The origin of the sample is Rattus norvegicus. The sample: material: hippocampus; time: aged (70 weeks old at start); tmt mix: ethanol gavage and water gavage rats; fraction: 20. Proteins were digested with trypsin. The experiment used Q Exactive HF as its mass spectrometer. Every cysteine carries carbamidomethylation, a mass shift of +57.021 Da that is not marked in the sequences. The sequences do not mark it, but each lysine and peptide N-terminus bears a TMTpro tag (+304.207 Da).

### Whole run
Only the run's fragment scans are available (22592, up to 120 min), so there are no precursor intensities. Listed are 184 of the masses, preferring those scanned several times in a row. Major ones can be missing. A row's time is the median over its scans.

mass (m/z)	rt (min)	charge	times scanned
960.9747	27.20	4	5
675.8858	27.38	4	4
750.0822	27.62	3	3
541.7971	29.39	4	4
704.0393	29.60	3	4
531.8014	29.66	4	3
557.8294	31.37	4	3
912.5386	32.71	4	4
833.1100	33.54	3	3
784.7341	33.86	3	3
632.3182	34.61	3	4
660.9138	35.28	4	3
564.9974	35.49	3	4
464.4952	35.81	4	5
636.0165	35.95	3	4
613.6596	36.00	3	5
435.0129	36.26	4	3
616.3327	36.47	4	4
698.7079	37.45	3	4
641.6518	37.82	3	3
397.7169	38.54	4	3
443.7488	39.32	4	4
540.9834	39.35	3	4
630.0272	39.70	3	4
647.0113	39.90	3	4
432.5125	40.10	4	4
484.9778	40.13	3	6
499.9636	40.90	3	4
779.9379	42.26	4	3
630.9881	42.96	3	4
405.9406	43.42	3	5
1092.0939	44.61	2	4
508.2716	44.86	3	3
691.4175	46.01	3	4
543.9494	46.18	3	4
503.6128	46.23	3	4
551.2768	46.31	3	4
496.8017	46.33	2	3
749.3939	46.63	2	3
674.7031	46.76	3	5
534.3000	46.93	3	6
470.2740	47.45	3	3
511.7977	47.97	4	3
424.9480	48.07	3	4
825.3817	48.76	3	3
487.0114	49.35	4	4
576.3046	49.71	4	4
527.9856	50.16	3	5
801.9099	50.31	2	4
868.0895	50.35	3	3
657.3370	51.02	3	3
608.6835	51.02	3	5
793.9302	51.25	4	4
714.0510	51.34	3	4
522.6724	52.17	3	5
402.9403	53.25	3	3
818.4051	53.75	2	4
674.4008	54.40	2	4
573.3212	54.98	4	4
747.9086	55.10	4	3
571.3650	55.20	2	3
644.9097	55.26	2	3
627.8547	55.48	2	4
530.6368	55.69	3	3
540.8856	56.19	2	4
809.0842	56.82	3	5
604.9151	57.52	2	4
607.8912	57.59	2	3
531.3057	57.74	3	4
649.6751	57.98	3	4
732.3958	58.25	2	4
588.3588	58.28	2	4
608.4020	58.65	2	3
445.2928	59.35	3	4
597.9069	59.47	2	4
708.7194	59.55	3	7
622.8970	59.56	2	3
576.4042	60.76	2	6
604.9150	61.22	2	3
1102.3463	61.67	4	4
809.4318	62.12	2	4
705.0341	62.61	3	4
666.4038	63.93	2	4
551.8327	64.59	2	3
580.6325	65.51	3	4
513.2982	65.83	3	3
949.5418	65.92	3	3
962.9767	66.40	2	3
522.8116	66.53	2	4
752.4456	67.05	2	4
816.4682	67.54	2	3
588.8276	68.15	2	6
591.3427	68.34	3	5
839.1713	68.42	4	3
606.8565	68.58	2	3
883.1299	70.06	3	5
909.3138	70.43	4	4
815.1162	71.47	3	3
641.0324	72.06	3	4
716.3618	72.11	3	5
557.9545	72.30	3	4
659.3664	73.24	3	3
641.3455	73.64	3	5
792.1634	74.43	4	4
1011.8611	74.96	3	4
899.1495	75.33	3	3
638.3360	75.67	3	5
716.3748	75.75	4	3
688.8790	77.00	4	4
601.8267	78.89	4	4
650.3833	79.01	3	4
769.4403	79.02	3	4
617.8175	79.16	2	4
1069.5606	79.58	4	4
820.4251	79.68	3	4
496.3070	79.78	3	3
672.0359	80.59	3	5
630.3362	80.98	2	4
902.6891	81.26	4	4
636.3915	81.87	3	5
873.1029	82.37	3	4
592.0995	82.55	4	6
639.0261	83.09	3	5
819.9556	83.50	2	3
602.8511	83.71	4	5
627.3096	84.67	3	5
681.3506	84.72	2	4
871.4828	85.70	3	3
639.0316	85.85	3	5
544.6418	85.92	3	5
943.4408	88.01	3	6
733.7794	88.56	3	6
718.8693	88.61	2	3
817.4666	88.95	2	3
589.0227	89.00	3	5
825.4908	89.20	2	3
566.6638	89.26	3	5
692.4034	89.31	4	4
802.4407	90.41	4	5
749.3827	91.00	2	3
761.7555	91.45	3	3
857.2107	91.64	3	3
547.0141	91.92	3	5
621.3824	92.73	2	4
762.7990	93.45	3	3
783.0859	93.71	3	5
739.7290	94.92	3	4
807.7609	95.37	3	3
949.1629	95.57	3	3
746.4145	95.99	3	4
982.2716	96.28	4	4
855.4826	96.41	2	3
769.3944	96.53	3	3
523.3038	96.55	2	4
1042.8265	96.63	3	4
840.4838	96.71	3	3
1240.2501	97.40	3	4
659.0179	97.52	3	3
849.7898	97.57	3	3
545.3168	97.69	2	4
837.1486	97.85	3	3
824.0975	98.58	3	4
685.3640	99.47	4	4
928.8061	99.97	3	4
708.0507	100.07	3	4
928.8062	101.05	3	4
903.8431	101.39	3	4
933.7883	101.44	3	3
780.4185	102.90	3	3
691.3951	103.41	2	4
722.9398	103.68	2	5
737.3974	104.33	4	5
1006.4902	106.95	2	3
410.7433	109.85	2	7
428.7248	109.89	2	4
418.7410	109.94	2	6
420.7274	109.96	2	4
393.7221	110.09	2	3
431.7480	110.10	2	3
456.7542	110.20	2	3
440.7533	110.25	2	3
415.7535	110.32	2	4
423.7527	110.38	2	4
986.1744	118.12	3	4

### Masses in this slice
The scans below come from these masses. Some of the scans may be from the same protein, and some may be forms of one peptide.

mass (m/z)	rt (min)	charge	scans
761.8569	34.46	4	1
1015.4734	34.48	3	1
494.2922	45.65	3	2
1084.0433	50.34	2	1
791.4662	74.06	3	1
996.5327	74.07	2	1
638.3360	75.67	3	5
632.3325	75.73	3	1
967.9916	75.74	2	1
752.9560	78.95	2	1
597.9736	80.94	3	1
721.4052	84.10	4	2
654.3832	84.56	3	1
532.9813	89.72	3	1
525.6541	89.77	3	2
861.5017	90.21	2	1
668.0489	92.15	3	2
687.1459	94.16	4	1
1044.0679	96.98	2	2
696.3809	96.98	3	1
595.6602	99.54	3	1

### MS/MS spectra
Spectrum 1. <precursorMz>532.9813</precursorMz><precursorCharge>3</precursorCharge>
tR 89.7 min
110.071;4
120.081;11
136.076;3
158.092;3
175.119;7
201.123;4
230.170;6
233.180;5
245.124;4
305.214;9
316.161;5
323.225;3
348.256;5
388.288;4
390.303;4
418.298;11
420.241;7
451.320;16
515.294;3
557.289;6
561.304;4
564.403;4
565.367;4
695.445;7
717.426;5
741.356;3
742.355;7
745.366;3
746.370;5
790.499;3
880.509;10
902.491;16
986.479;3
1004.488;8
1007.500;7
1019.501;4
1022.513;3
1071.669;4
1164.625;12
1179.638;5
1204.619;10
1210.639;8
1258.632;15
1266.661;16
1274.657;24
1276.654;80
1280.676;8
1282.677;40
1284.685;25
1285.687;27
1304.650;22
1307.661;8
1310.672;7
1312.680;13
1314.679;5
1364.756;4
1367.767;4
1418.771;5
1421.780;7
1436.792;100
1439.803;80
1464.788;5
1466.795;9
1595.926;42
Candidate: LFLSDMIK with a sodium ion in place of a proton (+21.982 Da); the site is not settled
Estimated confidence: about even, 40%
Close rivals: something unlisted (about even, 60%)
Matched peaks:
ion	m/z
y1	451.320
y2	564.403
y3	695.445
y7	1179.638
b1	418.298
b2	565.367
b5	902.491
a1	390.303
F immonium	120.081
whole tag	305.214

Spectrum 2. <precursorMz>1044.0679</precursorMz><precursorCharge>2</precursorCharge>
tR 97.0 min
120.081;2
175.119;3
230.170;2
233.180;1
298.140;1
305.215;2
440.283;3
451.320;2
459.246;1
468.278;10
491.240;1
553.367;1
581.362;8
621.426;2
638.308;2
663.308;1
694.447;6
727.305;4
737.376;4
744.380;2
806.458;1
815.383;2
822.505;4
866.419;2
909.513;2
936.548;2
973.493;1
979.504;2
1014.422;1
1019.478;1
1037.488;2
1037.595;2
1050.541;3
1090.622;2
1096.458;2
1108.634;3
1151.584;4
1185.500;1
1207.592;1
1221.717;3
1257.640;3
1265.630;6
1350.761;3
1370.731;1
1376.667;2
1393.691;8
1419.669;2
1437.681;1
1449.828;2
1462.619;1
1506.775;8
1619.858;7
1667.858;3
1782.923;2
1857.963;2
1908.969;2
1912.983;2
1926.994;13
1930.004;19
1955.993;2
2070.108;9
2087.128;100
Candidate: YLLQNTALEVFMANR
Estimated confidence: almost certain, 99%
Matched peaks:
ion	m/z
y1	175.119
y4	491.240
y5	638.308
y6	737.376
y7	866.419
y8	979.504
y9	1050.541
y10	1151.584
y11	1265.630
y12	1393.691
y13	1506.775
y14	1619.858
b1	468.278
b2	581.362
b3	694.447
b4	822.505
b5	936.548
b6	1037.595
b7	1108.634
b8	1221.717
b9	1350.761
b10	1449.828
y12-NH3	1376.667
b7-H2O	1090.622
a1	440.283
a2	553.367
parent	2087.128
F immonium	120.081
whole tag	305.215

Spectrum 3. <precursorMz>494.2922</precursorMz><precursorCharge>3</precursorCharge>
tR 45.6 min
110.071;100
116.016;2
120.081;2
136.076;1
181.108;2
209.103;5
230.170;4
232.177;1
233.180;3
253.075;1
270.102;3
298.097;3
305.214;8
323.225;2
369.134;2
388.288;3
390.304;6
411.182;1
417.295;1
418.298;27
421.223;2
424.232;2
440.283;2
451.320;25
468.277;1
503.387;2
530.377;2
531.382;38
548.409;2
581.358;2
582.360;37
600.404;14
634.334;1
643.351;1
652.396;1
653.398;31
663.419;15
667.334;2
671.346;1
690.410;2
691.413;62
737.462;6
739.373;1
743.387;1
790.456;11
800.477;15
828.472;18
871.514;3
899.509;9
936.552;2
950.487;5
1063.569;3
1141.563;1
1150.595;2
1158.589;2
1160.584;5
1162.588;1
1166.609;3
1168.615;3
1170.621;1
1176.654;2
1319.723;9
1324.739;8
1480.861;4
Candidate: LLCHAMK
Estimated confidence: almost certain, 99%
Matched peaks:
ion	m/z
y1	451.320
y2	582.360
y3	653.398
y4	790.456
y5	950.487
y6	1063.569
b1	418.298
b2	531.382
b3	691.413
b4	828.472
b5	899.509
a1	390.304
a2	503.387
a3	663.419
a4	800.477
a5	871.514
parent	1480.861
internal HA-CO	181.108
internal HA	209.103
internal CH-CO	270.102
internal CH	298.097
internal CHA	369.134
internal LCH	411.182
H immonium	110.071
whole tag	305.214

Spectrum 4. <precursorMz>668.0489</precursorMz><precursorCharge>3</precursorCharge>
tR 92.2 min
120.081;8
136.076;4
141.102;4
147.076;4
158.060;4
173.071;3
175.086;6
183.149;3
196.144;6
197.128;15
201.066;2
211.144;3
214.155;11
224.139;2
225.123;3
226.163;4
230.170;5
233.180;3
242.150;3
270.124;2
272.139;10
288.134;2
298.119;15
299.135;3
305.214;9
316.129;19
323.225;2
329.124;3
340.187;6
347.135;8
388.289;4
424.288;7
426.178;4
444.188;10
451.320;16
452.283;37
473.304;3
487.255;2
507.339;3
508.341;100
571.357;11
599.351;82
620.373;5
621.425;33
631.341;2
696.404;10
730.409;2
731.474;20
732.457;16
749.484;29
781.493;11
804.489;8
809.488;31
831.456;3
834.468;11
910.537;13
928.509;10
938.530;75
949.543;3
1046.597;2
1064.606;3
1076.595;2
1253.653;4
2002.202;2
Candidate: FFPLEPW(diox)QIGK
Estimated confidence: highly likely, 90%
Matched peaks:
ion	m/z
y1	451.320
y1 2+	226.163
y2	508.341
y3	621.425
y4	749.484
y6	1064.606
b1	452.283
b2	599.351
b3	696.404
b4	809.488
b5	938.530
b7	1253.653
y4-H2O	731.474
y4-NH3	732.457
a1	424.288
a2	571.357
a4	781.493
a5	910.537
internal PL-CO	183.149
internal PL	211.144
internal QI-CO	214.155
internal QI	242.150
internal PW(diox)-CO	288.134
internal PW(diox)	316.129
internal PLE	340.187
internal W(diox)Q	347.135
internal PW(diox)Q	444.188
internal FPLE	487.255
F immonium	120.081
whole tag	305.214

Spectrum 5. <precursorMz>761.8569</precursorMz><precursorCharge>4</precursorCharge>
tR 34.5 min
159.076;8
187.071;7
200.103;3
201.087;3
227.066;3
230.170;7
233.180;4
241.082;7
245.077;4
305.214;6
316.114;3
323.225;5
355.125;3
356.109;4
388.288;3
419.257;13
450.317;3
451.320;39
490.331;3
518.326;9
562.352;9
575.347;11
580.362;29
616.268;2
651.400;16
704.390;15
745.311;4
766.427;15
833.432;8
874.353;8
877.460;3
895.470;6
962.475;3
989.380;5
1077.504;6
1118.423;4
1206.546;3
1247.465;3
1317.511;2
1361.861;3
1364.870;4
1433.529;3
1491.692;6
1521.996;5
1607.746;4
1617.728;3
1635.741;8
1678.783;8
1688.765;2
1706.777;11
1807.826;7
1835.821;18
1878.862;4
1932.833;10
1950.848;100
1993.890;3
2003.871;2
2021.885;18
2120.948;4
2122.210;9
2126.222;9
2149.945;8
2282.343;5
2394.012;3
Candidate: NVGEEEDEERGSAEDAQEDAEK
Estimated confidence: almost certain, 99%
Matched peaks:
ion	m/z
y1	451.320
y2	580.362
y3	651.400
y4	766.427
y5	895.470
b1	419.257
b2	518.326
b3	575.347
b4	704.390
b5	833.432
b6	962.475
b7	1077.504
b8	1206.546
b10	1491.692
b12	1635.741
b13	1706.777
b14	1835.821
b15	1950.848
b16	2021.885
b17	2149.945
b19	2394.012
y2-H2O	562.352
y5-H2O	877.460
b12-H2O	1617.728
b13-H2O	1688.765
b15-H2O	1932.833
b16-H2O	2003.871
a2	490.331
a12	1607.746
a13	1678.783
a14	1807.826
a16	1993.890
internal SA	159.076
internal GE	187.071
internal AQ	200.103
internal AE	201.087
internal ED-H2O	227.066
internal ED	245.077
internal GEE	316.114
whole tag	305.214

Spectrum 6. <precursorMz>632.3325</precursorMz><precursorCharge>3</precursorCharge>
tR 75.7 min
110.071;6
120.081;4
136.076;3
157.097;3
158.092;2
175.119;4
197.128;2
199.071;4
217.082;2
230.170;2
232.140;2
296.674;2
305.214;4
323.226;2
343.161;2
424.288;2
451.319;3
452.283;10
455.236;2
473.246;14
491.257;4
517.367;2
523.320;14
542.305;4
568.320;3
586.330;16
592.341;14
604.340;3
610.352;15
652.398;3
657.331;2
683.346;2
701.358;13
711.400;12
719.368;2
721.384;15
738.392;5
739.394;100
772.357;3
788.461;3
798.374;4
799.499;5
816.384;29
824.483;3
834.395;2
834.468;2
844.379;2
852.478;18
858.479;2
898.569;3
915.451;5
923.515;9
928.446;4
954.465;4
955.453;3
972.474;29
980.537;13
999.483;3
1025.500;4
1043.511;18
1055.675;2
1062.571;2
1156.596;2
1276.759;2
Candidate: none found

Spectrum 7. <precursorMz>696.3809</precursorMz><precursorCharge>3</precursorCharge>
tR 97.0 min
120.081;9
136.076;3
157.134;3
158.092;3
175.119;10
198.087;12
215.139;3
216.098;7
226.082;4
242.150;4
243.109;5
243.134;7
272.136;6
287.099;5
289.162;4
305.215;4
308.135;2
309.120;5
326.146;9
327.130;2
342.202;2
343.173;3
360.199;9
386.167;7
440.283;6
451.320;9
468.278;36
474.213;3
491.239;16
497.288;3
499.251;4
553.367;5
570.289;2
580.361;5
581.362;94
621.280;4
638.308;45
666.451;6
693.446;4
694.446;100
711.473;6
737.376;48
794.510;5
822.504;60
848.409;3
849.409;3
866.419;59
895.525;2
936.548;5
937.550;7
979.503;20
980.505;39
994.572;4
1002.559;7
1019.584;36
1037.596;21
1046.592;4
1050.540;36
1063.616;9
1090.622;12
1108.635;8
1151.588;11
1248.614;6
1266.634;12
The same neutral mass as scan 2, in a different charge state and at about the same time. Recurring here: scan 2's y1, y4, y5, y6, y7, y8, y9 and y10.
Candidate: YLLQNTALEVFMANR
Estimated confidence: almost certain, 99%
Matched peaks:
ion	m/z
y1	175.119
y2	289.162
y3	360.199
y4	491.239
y5	638.308
y6	737.376
y7	866.419
y8	979.503
y9	1050.540
y10	1151.588
b1	468.278
b2	581.362
b3	694.446
b4	822.504
b5	936.548
b6	1037.596
b7	1108.635
y1-NH3	158.092
y2-NH3	272.136
y3-NH3	343.173
y4-NH3	474.213
y5-NH3	621.280
y7-H2O	848.409
y11-NH3	1248.614
b6-H2O	1019.584
b7-H2O	1090.622
a1	440.283
a2	553.367
a3	666.451
a4	794.510
internal NT-H2O	198.087
internal LE-CO	215.139
internal NT	216.098
internal LQ	242.150
internal QN	243.109
internal LE	243.134
internal LEV	342.202
F immonium	120.081
Y immonium	136.076
whole tag	305.215
y7-H2O iso1	849.409

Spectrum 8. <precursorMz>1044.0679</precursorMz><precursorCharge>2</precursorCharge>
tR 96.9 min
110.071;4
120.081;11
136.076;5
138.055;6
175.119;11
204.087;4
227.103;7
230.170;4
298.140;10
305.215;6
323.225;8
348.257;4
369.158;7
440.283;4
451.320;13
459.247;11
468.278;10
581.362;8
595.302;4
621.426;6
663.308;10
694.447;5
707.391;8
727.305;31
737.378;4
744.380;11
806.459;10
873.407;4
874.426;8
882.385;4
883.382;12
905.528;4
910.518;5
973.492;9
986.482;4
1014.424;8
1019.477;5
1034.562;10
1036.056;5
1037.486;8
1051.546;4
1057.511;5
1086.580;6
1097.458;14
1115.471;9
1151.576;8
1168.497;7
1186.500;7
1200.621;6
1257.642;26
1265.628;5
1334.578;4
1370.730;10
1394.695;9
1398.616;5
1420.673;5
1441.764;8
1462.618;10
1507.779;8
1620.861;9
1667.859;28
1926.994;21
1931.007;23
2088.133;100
Same precursor as scan 2 and at about the same time. Shared peaks include that scan's b1, b2, b3, y1, y6, y10 and y11.
Candidate: YLLQNTALEVFMANR
Estimated confidence: highly likely, 90%
Matched peaks:
ion	m/z
y1	175.119
y6	737.378
y10	1151.576
y11	1265.628
b1	468.278
b2	581.362
b3	694.447
a1	440.283
F immonium	120.081
Y immonium	136.076
whole tag	305.215

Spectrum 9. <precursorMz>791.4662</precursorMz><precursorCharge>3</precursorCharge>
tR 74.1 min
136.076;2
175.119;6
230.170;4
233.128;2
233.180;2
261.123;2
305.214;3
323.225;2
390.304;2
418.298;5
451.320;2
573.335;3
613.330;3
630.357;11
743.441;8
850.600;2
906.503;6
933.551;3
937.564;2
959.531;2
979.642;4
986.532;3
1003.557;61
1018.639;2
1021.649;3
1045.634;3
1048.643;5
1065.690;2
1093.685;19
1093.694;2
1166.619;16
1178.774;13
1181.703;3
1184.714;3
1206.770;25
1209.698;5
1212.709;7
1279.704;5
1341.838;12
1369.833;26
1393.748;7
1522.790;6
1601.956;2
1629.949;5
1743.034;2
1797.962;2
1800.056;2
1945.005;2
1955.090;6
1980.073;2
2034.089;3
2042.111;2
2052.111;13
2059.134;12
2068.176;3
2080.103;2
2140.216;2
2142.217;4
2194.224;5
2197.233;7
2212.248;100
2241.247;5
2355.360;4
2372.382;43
Candidate: LKENLYPYLGPSTLR
Estimated confidence: almost certain, 99%
Matched peaks:
ion	m/z
y1	175.119
y5	573.335
y6	630.357
y7	743.441
y8	906.503
y9	1003.557
y10	1166.619
y11	1279.704
y12	1393.748
y13	1522.790
y14	1955.090
b1	418.298
b2	850.600
b3	979.642
b4	1093.685
b5	1206.770
b6	1369.833
b8	1629.949
b9	1743.034
b10	1800.056
y6-NH3	613.330
y9-NH3	986.532
b13-NH3	2068.176
a1	390.304
a4	1065.690
a5	1178.774
a6	1341.838
a8	1601.956
parent	2372.382
internal YP-CO	233.128
internal YP	261.123
Y immonium	136.076
whole tag	305.214

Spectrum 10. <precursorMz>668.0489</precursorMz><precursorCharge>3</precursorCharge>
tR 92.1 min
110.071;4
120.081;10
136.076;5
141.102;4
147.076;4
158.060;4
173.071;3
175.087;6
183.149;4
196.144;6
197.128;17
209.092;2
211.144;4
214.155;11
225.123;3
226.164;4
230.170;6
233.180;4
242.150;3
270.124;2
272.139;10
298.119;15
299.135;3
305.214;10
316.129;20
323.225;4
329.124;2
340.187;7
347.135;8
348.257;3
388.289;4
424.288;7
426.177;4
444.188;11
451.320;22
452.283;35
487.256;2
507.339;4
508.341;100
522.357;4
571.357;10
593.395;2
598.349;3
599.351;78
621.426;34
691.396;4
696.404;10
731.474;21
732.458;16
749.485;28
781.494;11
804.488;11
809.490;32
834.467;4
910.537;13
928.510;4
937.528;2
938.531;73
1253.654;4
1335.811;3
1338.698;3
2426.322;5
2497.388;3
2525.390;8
Same precursor as scan 4 and at about the same time. Recurring here: that scan's b4, b5, b7, y1, y1 2+, y2, y3 and y4.
Candidate: FFPLEPW(diox)QIGK
Estimated confidence: highly likely, 90%
Matched peaks:
ion	m/z
y1	451.320
y1 2+	226.164
y2	508.341
y3	621.426
y4	749.485
b1	452.283
b2	599.351
b3	696.404
b4	809.490
b5	938.531
b7	1253.654
y4-H2O	731.474
y4-NH3	732.458
a1	424.288
a2	571.357
a4	781.494
a5	910.537
internal PL-CO	183.149
internal PL	211.144
internal QI-CO	214.155
internal QI	242.150
internal PW(diox)	316.129
internal PLE	340.187
internal W(diox)Q	347.135
internal PW(diox)Q	444.188
internal FPLE	487.256
F immonium	120.081
whole tag	305.214

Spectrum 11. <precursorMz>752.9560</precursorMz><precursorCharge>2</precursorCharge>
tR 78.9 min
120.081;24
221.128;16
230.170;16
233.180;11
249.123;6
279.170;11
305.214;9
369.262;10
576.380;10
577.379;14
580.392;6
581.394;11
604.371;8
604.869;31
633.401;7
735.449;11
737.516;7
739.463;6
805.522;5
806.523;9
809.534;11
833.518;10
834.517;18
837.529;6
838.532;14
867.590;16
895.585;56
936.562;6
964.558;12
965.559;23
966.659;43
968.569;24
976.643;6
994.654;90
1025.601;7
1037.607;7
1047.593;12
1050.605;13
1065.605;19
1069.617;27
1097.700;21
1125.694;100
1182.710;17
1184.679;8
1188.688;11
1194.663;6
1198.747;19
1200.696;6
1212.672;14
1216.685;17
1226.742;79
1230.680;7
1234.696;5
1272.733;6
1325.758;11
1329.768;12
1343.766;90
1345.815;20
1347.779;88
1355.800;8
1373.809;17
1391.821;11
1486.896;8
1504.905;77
Candidate: KGTVMTFL
Estimated confidence: almost certain, 99%
Matched peaks:
ion	m/z
y2	279.170
b1	737.516
b3	895.585
b4	994.654
b5	1125.694
b6	1226.742
b7	1373.809
b4-H2O	976.643
b6-H2O 2+	604.869
b7-H2O	1355.800
a3	867.590
a4	966.659
a5	1097.700
a6	1198.747
a7	1345.815
parent	1504.905
F immonium	120.081
whole tag	305.214

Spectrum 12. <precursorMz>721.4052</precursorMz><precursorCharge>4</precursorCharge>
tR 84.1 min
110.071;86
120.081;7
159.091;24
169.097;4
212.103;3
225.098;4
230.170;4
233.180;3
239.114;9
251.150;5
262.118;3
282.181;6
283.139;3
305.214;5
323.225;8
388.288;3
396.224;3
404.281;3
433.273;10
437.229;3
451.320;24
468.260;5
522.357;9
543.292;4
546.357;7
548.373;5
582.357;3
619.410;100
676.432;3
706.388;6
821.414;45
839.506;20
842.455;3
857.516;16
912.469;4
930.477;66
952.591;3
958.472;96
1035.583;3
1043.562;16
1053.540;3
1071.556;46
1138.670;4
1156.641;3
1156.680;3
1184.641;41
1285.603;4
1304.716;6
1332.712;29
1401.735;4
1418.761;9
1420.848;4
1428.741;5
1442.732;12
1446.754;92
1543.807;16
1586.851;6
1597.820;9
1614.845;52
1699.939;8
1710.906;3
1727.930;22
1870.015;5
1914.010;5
Candidate: QLCDHILFNPAIWIHTPAK
Estimated confidence: almost certain, 99%
Matched peaks:
ion	m/z
y1	451.320
y2	522.357
y3	619.410
y5	857.516
y7	1156.680
b1	433.273
b2	546.357
b3	706.388
b4	821.414
b5	958.472
b6	1071.556
b7	1184.641
y5-H2O	839.506
y6-H2O	952.591
y7-H2O	1138.670
b6-H2O	1053.540
a5	930.477
a6	1043.562
a7	1156.641
internal PA	169.097
internal NP	212.103
internal HT	239.114
internal HI	251.150
internal FN	262.118
internal PAI	282.181
internal NPA	283.139
internal NPAI	396.224
internal WIH	437.229
internal PAIW	468.260
H immonium	110.071
F immonium	120.081
W immonium	159.091
whole tag	305.214

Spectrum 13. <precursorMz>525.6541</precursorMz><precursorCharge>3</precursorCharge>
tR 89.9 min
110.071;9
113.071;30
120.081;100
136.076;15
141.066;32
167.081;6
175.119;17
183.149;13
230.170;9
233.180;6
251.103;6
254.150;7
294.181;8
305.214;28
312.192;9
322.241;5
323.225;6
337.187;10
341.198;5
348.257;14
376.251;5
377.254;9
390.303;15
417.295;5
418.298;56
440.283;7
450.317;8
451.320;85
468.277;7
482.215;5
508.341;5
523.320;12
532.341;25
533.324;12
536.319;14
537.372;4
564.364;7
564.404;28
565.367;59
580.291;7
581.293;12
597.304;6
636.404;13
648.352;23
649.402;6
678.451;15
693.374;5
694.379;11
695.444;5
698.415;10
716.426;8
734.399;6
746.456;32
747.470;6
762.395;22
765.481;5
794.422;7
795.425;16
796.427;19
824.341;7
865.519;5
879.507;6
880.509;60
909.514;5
Candidate: LFLSDMIK
Estimated confidence: almost certain, 99%
Matched peaks:
ion	m/z
y1	451.320
y2	564.404
y3	695.444
b1	418.298
b2	565.367
b3	678.451
b4	765.481
b5	880.509
b4-H2O	747.470
a1	390.303
a2	537.372
F immonium	120.081
whole tag	305.214

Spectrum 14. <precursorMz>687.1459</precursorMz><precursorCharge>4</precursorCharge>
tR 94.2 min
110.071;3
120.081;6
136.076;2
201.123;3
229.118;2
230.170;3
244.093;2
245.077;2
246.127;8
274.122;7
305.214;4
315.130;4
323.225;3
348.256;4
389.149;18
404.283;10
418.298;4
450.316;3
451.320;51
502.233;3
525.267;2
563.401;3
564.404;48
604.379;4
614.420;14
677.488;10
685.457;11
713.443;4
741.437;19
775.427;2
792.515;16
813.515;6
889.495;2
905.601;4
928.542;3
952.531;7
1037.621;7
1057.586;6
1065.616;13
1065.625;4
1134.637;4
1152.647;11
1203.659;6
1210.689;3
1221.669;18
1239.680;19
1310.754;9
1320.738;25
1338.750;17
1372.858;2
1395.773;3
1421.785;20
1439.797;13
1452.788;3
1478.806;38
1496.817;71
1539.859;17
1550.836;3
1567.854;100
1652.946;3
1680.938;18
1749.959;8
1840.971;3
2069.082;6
Candidate: IWHPNISSVTGAICLDILK
Estimated confidence: almost certain, 99%
Matched peaks:
ion	m/z
y1	451.320
y2	564.404
y3	677.488
y4	792.515
y5	905.601
y6	1065.625
b1	418.298
b2	604.379
b3	741.437
b5	952.531
b6	1065.616
b7	1152.647
b8	1239.680
b9	1338.750
b10	1439.797
b11	1496.817
b12	1567.854
b13	1680.938
b14	1840.971
b16	2069.082
b7-H2O	1134.637
b8-H2O	1221.669
b9-H2O	1320.738
b10-H2O	1421.785
b11-H2O	1478.806
b12-NH3	1550.836
b12-H2O 2+	775.427
a3	713.443
a6	1037.621
a9	1310.754
a12	1539.859
a13	1652.946
internal IS	201.123
internal LD	229.118
internal IC-CO	246.127
internal IC	274.122
internal CLD	389.149
internal ICLD	502.233
H immonium	110.071
whole tag	305.214

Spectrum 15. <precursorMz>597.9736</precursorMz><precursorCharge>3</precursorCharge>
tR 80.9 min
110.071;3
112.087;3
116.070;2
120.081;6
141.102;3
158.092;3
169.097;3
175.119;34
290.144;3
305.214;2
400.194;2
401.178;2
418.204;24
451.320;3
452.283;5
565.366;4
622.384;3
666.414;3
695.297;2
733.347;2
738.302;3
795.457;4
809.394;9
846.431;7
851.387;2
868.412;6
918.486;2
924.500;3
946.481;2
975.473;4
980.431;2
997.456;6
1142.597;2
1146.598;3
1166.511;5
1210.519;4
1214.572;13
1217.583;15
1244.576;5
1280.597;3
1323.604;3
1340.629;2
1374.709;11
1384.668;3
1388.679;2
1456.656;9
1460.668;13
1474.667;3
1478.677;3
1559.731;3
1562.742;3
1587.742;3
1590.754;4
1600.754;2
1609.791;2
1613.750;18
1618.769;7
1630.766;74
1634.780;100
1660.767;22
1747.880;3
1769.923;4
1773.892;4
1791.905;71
Candidate: FLTEELSLDQDR, carrying a sodium ion in place of a proton (+21.982 Da) at an undetermined site
Estimated confidence: highly likely, 90%
Matched peaks:
ion	m/z
y1	175.119
y2	290.144
y3	418.204
y6	733.347
y7	846.431
y8	997.456
y11	1340.629
b1	452.283
b2	565.366
b3	666.414
b4	795.457
b5	946.481
b7	1146.598
b9	1374.709
y1-NH3	158.092
y3-H2O	400.194
y3-NH3	401.178
y8-NH3	980.431
y10-NH3	1210.519
y11-NH3	1323.604
b11-NH3	1600.754
a5	918.486
parent	1791.905
R-NH3 immonium	112.087
F immonium	120.081
whole tag	305.214

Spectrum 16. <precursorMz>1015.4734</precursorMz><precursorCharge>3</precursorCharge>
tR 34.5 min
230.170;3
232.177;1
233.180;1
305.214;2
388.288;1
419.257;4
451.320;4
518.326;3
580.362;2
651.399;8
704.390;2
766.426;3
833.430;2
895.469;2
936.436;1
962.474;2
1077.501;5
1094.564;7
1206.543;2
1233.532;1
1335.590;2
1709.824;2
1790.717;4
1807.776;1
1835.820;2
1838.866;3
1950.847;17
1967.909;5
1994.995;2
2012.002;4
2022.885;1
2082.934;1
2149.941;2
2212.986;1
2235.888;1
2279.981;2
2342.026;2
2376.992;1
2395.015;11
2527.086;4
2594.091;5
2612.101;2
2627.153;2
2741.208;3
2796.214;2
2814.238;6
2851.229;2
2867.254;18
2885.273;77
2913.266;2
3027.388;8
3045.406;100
Same neutral mass as scan 5, in a different charge state and at about the same time. Recurring here: that scan's b14, b15, b17, y1, y2, y3, y4 and y5.
Candidate: NVGEEEDEERGSAEDAQEDAEK
Estimated confidence: almost certain, 99%
Matched peaks:
ion	m/z
y1	451.320
y2	580.362
y3	651.399
y4	766.426
y5	895.469
y7	1094.564
y13	1709.824
y14	1838.866
y15	1967.909
y16	2082.934
y20	2527.086
b1	419.257
b2	518.326
b4	704.390
b5	833.430
b6	962.474
b7	1077.501
b8	1206.543
b9	1335.590
b14	1835.820
b15	1950.847
b17	2149.941
b21	2594.091
b19-NH3	2376.992
whole tag	305.214

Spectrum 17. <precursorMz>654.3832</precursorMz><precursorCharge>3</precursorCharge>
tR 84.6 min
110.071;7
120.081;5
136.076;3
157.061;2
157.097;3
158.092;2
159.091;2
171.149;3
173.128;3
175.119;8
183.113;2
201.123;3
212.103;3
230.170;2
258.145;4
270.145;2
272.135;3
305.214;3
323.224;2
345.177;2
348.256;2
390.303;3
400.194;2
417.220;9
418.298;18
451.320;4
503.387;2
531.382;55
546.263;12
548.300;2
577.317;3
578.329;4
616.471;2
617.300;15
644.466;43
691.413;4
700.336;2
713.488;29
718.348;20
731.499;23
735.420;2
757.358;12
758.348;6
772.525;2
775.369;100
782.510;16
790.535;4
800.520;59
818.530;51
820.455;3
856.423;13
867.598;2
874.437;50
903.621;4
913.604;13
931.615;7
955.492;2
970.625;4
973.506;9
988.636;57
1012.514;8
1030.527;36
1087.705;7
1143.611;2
Candidate: LLISSIGVVGTAEQNR
Estimated confidence: almost certain, 99%
Matched peaks:
ion	m/z
y1	175.119
y3	417.220
y4	546.263
y5	617.300
y6	718.348
y7	775.369
y8	874.437
y9	973.506
y10	1030.527
y11	1143.611
b1	418.298
b2	531.382
b3	644.466
b4	731.499
b5	818.530
b6	931.615
b7	988.636
b8	1087.705
y1-NH3	158.092
y2-NH3	272.135
y3-NH3	400.194
y6-H2O	700.336
y7-H2O	757.358
y7-NH3	758.348
y8-H2O	856.423
y9-H2O	955.492
y10-H2O	1012.514
b4-H2O	713.488
b5-H2O	800.520
b6-H2O	913.604
b7-H2O	970.625
a1	390.303
a2	503.387
a3	616.471
a5	790.535
a6	903.621
internal GV	157.097
internal IS-CO	173.128
internal IS-H2O	183.113
internal IS	201.123
internal SIG	258.145
internal SSIG	345.177
whole tag	305.214

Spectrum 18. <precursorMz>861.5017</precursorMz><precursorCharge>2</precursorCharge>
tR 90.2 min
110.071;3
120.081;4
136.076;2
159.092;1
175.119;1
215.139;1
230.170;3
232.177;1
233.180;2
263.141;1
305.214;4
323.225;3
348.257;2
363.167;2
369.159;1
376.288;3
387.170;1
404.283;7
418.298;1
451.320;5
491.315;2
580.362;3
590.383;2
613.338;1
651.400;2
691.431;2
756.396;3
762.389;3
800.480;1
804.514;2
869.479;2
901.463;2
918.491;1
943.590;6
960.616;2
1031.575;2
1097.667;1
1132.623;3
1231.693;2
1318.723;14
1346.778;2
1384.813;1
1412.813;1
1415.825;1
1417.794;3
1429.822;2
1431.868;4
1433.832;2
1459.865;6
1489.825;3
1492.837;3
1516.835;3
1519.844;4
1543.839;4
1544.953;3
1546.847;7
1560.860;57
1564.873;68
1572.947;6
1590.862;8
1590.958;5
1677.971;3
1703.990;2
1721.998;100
Candidate: VSVTIRPGMTLLM
Estimated confidence: almost certain, 99%
Matched peaks:
ion	m/z
y2	263.141
y7	762.389
y8	918.491
y9	1031.575
y10	1132.623
y11	1231.693
y12	1318.723
b1	404.283
b2	491.315
b3	590.383
b4	691.431
b5	804.514
b6	960.616
b10	1346.778
b11	1459.865
b12	1572.947
y8-NH3	901.463
b6-NH3	943.590
b8-NH3	1097.667
a1	376.288
a11	1431.868
a12	1544.953
parent	1721.998
whole tag	305.214

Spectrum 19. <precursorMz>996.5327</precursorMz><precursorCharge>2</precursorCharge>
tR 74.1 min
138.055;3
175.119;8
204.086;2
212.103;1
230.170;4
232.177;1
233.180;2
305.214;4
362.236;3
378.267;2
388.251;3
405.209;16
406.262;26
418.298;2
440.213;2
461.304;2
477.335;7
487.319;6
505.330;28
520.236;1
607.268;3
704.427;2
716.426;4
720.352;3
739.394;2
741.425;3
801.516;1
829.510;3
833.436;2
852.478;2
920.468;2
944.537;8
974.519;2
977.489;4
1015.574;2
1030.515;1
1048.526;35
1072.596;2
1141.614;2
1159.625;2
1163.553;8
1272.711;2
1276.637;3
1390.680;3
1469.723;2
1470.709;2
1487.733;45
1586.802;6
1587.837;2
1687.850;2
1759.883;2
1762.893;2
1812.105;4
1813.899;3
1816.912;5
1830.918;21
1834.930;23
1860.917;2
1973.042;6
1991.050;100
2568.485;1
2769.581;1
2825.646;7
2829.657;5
Candidate: TVPNIDAGSIISDTER
Estimated confidence: almost certain, 99%
Matched peaks:
ion	m/z
y1	175.119
y3	405.209
y4	520.236
y5	607.268
y6	720.352
y7	833.436
y8	920.468
y9	977.489
y10	1048.526
y11	1163.553
y12	1276.637
y13	1390.680
y14	1487.733
y15	1586.802
b1	406.262
b2	505.330
b4	716.426
b5	829.510
b6	944.537
b7	1015.574
b8	1072.596
b9	1159.625
b10	1272.711
y10-H2O	1030.515
y14-H2O	1469.723
y14-NH3	1470.709
b2-H2O	487.319
b9-H2O	1141.614
a1	378.267
a2	477.335
a5	801.516
internal PN	212.103
internal PNID	440.213
whole tag	305.214

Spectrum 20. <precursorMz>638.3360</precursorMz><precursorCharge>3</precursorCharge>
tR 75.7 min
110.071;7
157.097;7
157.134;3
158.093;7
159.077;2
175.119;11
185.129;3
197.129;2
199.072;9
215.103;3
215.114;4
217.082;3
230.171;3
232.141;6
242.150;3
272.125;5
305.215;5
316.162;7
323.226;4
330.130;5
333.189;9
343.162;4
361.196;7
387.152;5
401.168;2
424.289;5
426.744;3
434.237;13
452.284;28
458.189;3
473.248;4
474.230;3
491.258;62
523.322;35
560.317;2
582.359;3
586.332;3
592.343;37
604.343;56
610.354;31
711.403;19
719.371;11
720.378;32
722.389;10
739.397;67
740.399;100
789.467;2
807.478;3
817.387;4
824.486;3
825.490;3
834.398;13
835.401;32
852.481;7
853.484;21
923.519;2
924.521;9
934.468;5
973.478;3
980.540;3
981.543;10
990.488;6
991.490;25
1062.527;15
Candidate: FASEIAGVDDLGTTGR
Estimated confidence: almost certain, 99%
Matched peaks:
ion	m/z
y1	175.119
y2	232.141
y3	333.189
y4	434.237
y5	491.258
y6	604.343
y7	719.371
y8	834.398
y10	990.488
b1	452.284
b2	523.322
b3	610.354
b4	739.397
b5	852.481
b6	923.519
b7	980.540
y1-NH3	158.093
y2-NH3	215.114
y3-NH3	316.162
y5-H2O	473.248
y5-NH3	474.230
y6-H2O	586.332
b3-H2O	592.343
a1	424.289
a3	582.359
a4	711.403
a5	824.486
internal GV	157.097
internal IA-CO	157.134
internal AS	159.077
internal IA	185.129
internal SE-H2O	199.072
internal VD	215.103
internal SE	217.082
internal IAG	242.150
internal GVD	272.125
internal VDD	330.130
internal AGVD	343.162
internal GVDD	387.152
internal DDLG	401.168
whole tag	305.215
a5 iso1	825.490

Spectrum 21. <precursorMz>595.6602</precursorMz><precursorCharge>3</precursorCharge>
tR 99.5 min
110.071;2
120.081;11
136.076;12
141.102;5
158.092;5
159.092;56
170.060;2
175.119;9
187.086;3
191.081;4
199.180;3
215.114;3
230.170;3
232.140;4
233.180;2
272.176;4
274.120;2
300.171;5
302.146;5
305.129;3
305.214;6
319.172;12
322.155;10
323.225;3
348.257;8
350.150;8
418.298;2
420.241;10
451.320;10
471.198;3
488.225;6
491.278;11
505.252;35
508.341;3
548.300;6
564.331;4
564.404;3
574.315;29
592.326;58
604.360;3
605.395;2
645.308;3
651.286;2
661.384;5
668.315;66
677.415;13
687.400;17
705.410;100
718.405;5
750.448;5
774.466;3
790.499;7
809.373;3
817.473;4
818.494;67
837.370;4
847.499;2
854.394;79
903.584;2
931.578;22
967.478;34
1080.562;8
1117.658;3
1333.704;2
Candidate: DATLLLWYWSGR
Estimated confidence: almost certain, 99%
Matched peaks:
ion	m/z
y1	175.119
y2	232.140
y3	319.172
y4	505.252
y5	668.315
y6	854.394
y7	967.478
y8	1080.562
b1	420.241
b2	491.278
b3	592.326
b4	705.410
b5	818.494
b6	931.578
b7	1117.658
y1-NH3	158.092
y2-NH3	215.114
y3-NH3	302.146
y4-NH3	488.225
y5-NH3	651.286
y6-NH3	837.370
b3-H2O	574.315
b4-H2O	687.400
a3	564.331
a4	677.415
a5	790.499
a6	903.584
internal LW-CO	272.176
internal WS	274.120
internal LW	300.171
internal WY-CO	322.155
internal WY	350.150
Y immonium	136.076
W immonium	159.092
whole tag	305.214

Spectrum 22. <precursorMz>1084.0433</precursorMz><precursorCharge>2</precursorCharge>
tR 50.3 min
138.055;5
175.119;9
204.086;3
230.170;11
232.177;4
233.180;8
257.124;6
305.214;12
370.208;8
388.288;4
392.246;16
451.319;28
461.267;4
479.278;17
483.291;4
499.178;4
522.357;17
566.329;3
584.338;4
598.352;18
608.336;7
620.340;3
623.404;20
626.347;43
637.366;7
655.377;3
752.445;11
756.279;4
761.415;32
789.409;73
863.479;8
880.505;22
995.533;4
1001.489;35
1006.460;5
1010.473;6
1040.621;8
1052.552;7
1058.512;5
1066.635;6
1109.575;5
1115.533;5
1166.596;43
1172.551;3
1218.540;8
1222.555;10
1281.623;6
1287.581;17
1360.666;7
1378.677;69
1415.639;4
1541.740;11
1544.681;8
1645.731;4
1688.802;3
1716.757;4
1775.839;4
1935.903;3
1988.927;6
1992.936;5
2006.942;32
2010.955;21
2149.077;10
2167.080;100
Candidate: SSFYPDGGGDQETAK
Estimated confidence: almost certain, 99%
Matched peaks:
ion	m/z
y1	451.319
y2	522.357
y3	623.404
y4	752.445
y5	880.505
y6	995.533
y7	1052.552
y8	1109.575
y9	1166.596
y10	1281.623
y11	1378.677
y12	1541.740
y13	1688.802
y14	1775.839
b1	392.246
b2	479.278
b3	626.347
b4	789.409
b6	1001.489
b7	1058.512
b8	1115.533
b9	1172.551
b10	1287.581
b11	1415.639
b12	1544.681
b13	1645.731
b14	1716.757
y5-NH3	863.479
y11-H2O	1360.666
b2-H2O	461.267
b3-H2O	608.336
a3	598.352
a4	761.415
parent	2167.080
internal PDGGGD	499.178
whole tag	305.214

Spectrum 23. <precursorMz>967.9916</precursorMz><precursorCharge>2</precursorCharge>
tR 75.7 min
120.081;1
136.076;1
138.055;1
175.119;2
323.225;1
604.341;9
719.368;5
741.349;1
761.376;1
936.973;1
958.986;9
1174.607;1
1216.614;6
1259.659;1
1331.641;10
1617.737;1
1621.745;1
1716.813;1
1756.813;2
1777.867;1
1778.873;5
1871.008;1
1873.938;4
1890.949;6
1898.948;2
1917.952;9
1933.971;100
Candidate: FASEIAGVDDLGTTGR with a sodium ion in place of a proton (+21.982 Da) (unlocalised)
Estimated confidence: about even, 40%
Close rivals: something unlisted (about even, 60%)
Matched peaks:
ion	m/z
y1	175.119
y6	604.341
y7	719.368
y12	1174.607
b4	761.376
b9	1216.614
b10	1331.641
parent-H2O 2+	958.986
F immonium	120.081

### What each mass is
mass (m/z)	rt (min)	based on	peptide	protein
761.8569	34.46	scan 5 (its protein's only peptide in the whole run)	NVGEEEDEERGSAEDAQEDAEK	Clec16a (rests on one peptide)
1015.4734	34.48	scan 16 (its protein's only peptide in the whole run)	NVGEEEDEERGSAEDAQEDAEK	Clec16a (rests on one peptide)
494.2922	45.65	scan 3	LLCHAMK	Nbea
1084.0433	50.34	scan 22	SSFYPDGGGDQETAK	Mitochondrial fission regulator (Q7TP73)
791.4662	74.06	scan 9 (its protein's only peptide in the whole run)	LKENLYPYLGPSTLR	Vps45 (rests on one peptide)
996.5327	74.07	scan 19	TVPNIDAGSIISDTER	Nbea
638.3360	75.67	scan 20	FASEIAGVDDLGTTGR	Ndufs1
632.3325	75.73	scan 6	unknown	-
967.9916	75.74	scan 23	FASEIAGVDDLGTTGR with a sodium ion in place of a proton (+21.982 Da); the site is not settled (only a guess)	Ndufs1, if the peptide is right
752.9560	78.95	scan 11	KGTVMTFL	Ddt
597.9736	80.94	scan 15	FLTEELSLDQDR with a sodium ion in place of a proton (+21.982 Da); the site is not settled	Ddt
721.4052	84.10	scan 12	QLCDHILFNPAIWIHTPAK	Nbea
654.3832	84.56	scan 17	LLISSIGVVGTAEQNR	Ddt
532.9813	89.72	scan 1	LFLSDMIK, carrying a sodium ion in place of a proton (+21.982 Da) at an undetermined site (only a guess)	Nbea, if the peptide is right
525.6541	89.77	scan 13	LFLSDMIK	Nbea
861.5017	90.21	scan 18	VSVTIRPGMTLLM	Ddt
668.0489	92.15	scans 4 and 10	FFPLEPW(diox)QIGK	Ddt
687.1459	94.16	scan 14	IWHPNISSVTGAICLDILK	Ube2k
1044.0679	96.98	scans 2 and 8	YLLQNTALEVFMANR	Nbea
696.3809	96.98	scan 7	YLLQNTALEVFMANR	Nbea
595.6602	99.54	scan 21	DATLLLWYWSGR	Nbea

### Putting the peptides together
- Scans 2, 3, 7, 8, 12, 13, 19 and 21: 6 peptides of Neurobeachin (Nbea, A0A8I6AP41). These scans cover residues 585-603, 859-866, 1243-1258, 1958-1964, 2209-2223 and 2755-2766 of its 2956 residues. Scan 1 may belong here too.
- Scans 4, 10, 11, 15, 17 and 18: 5 peptides of D-dopachrome decarboxylase (Ddt, P80254). These scans cover residues 38-50, 60-75, 84-95 and 100-118 of its 118 residues.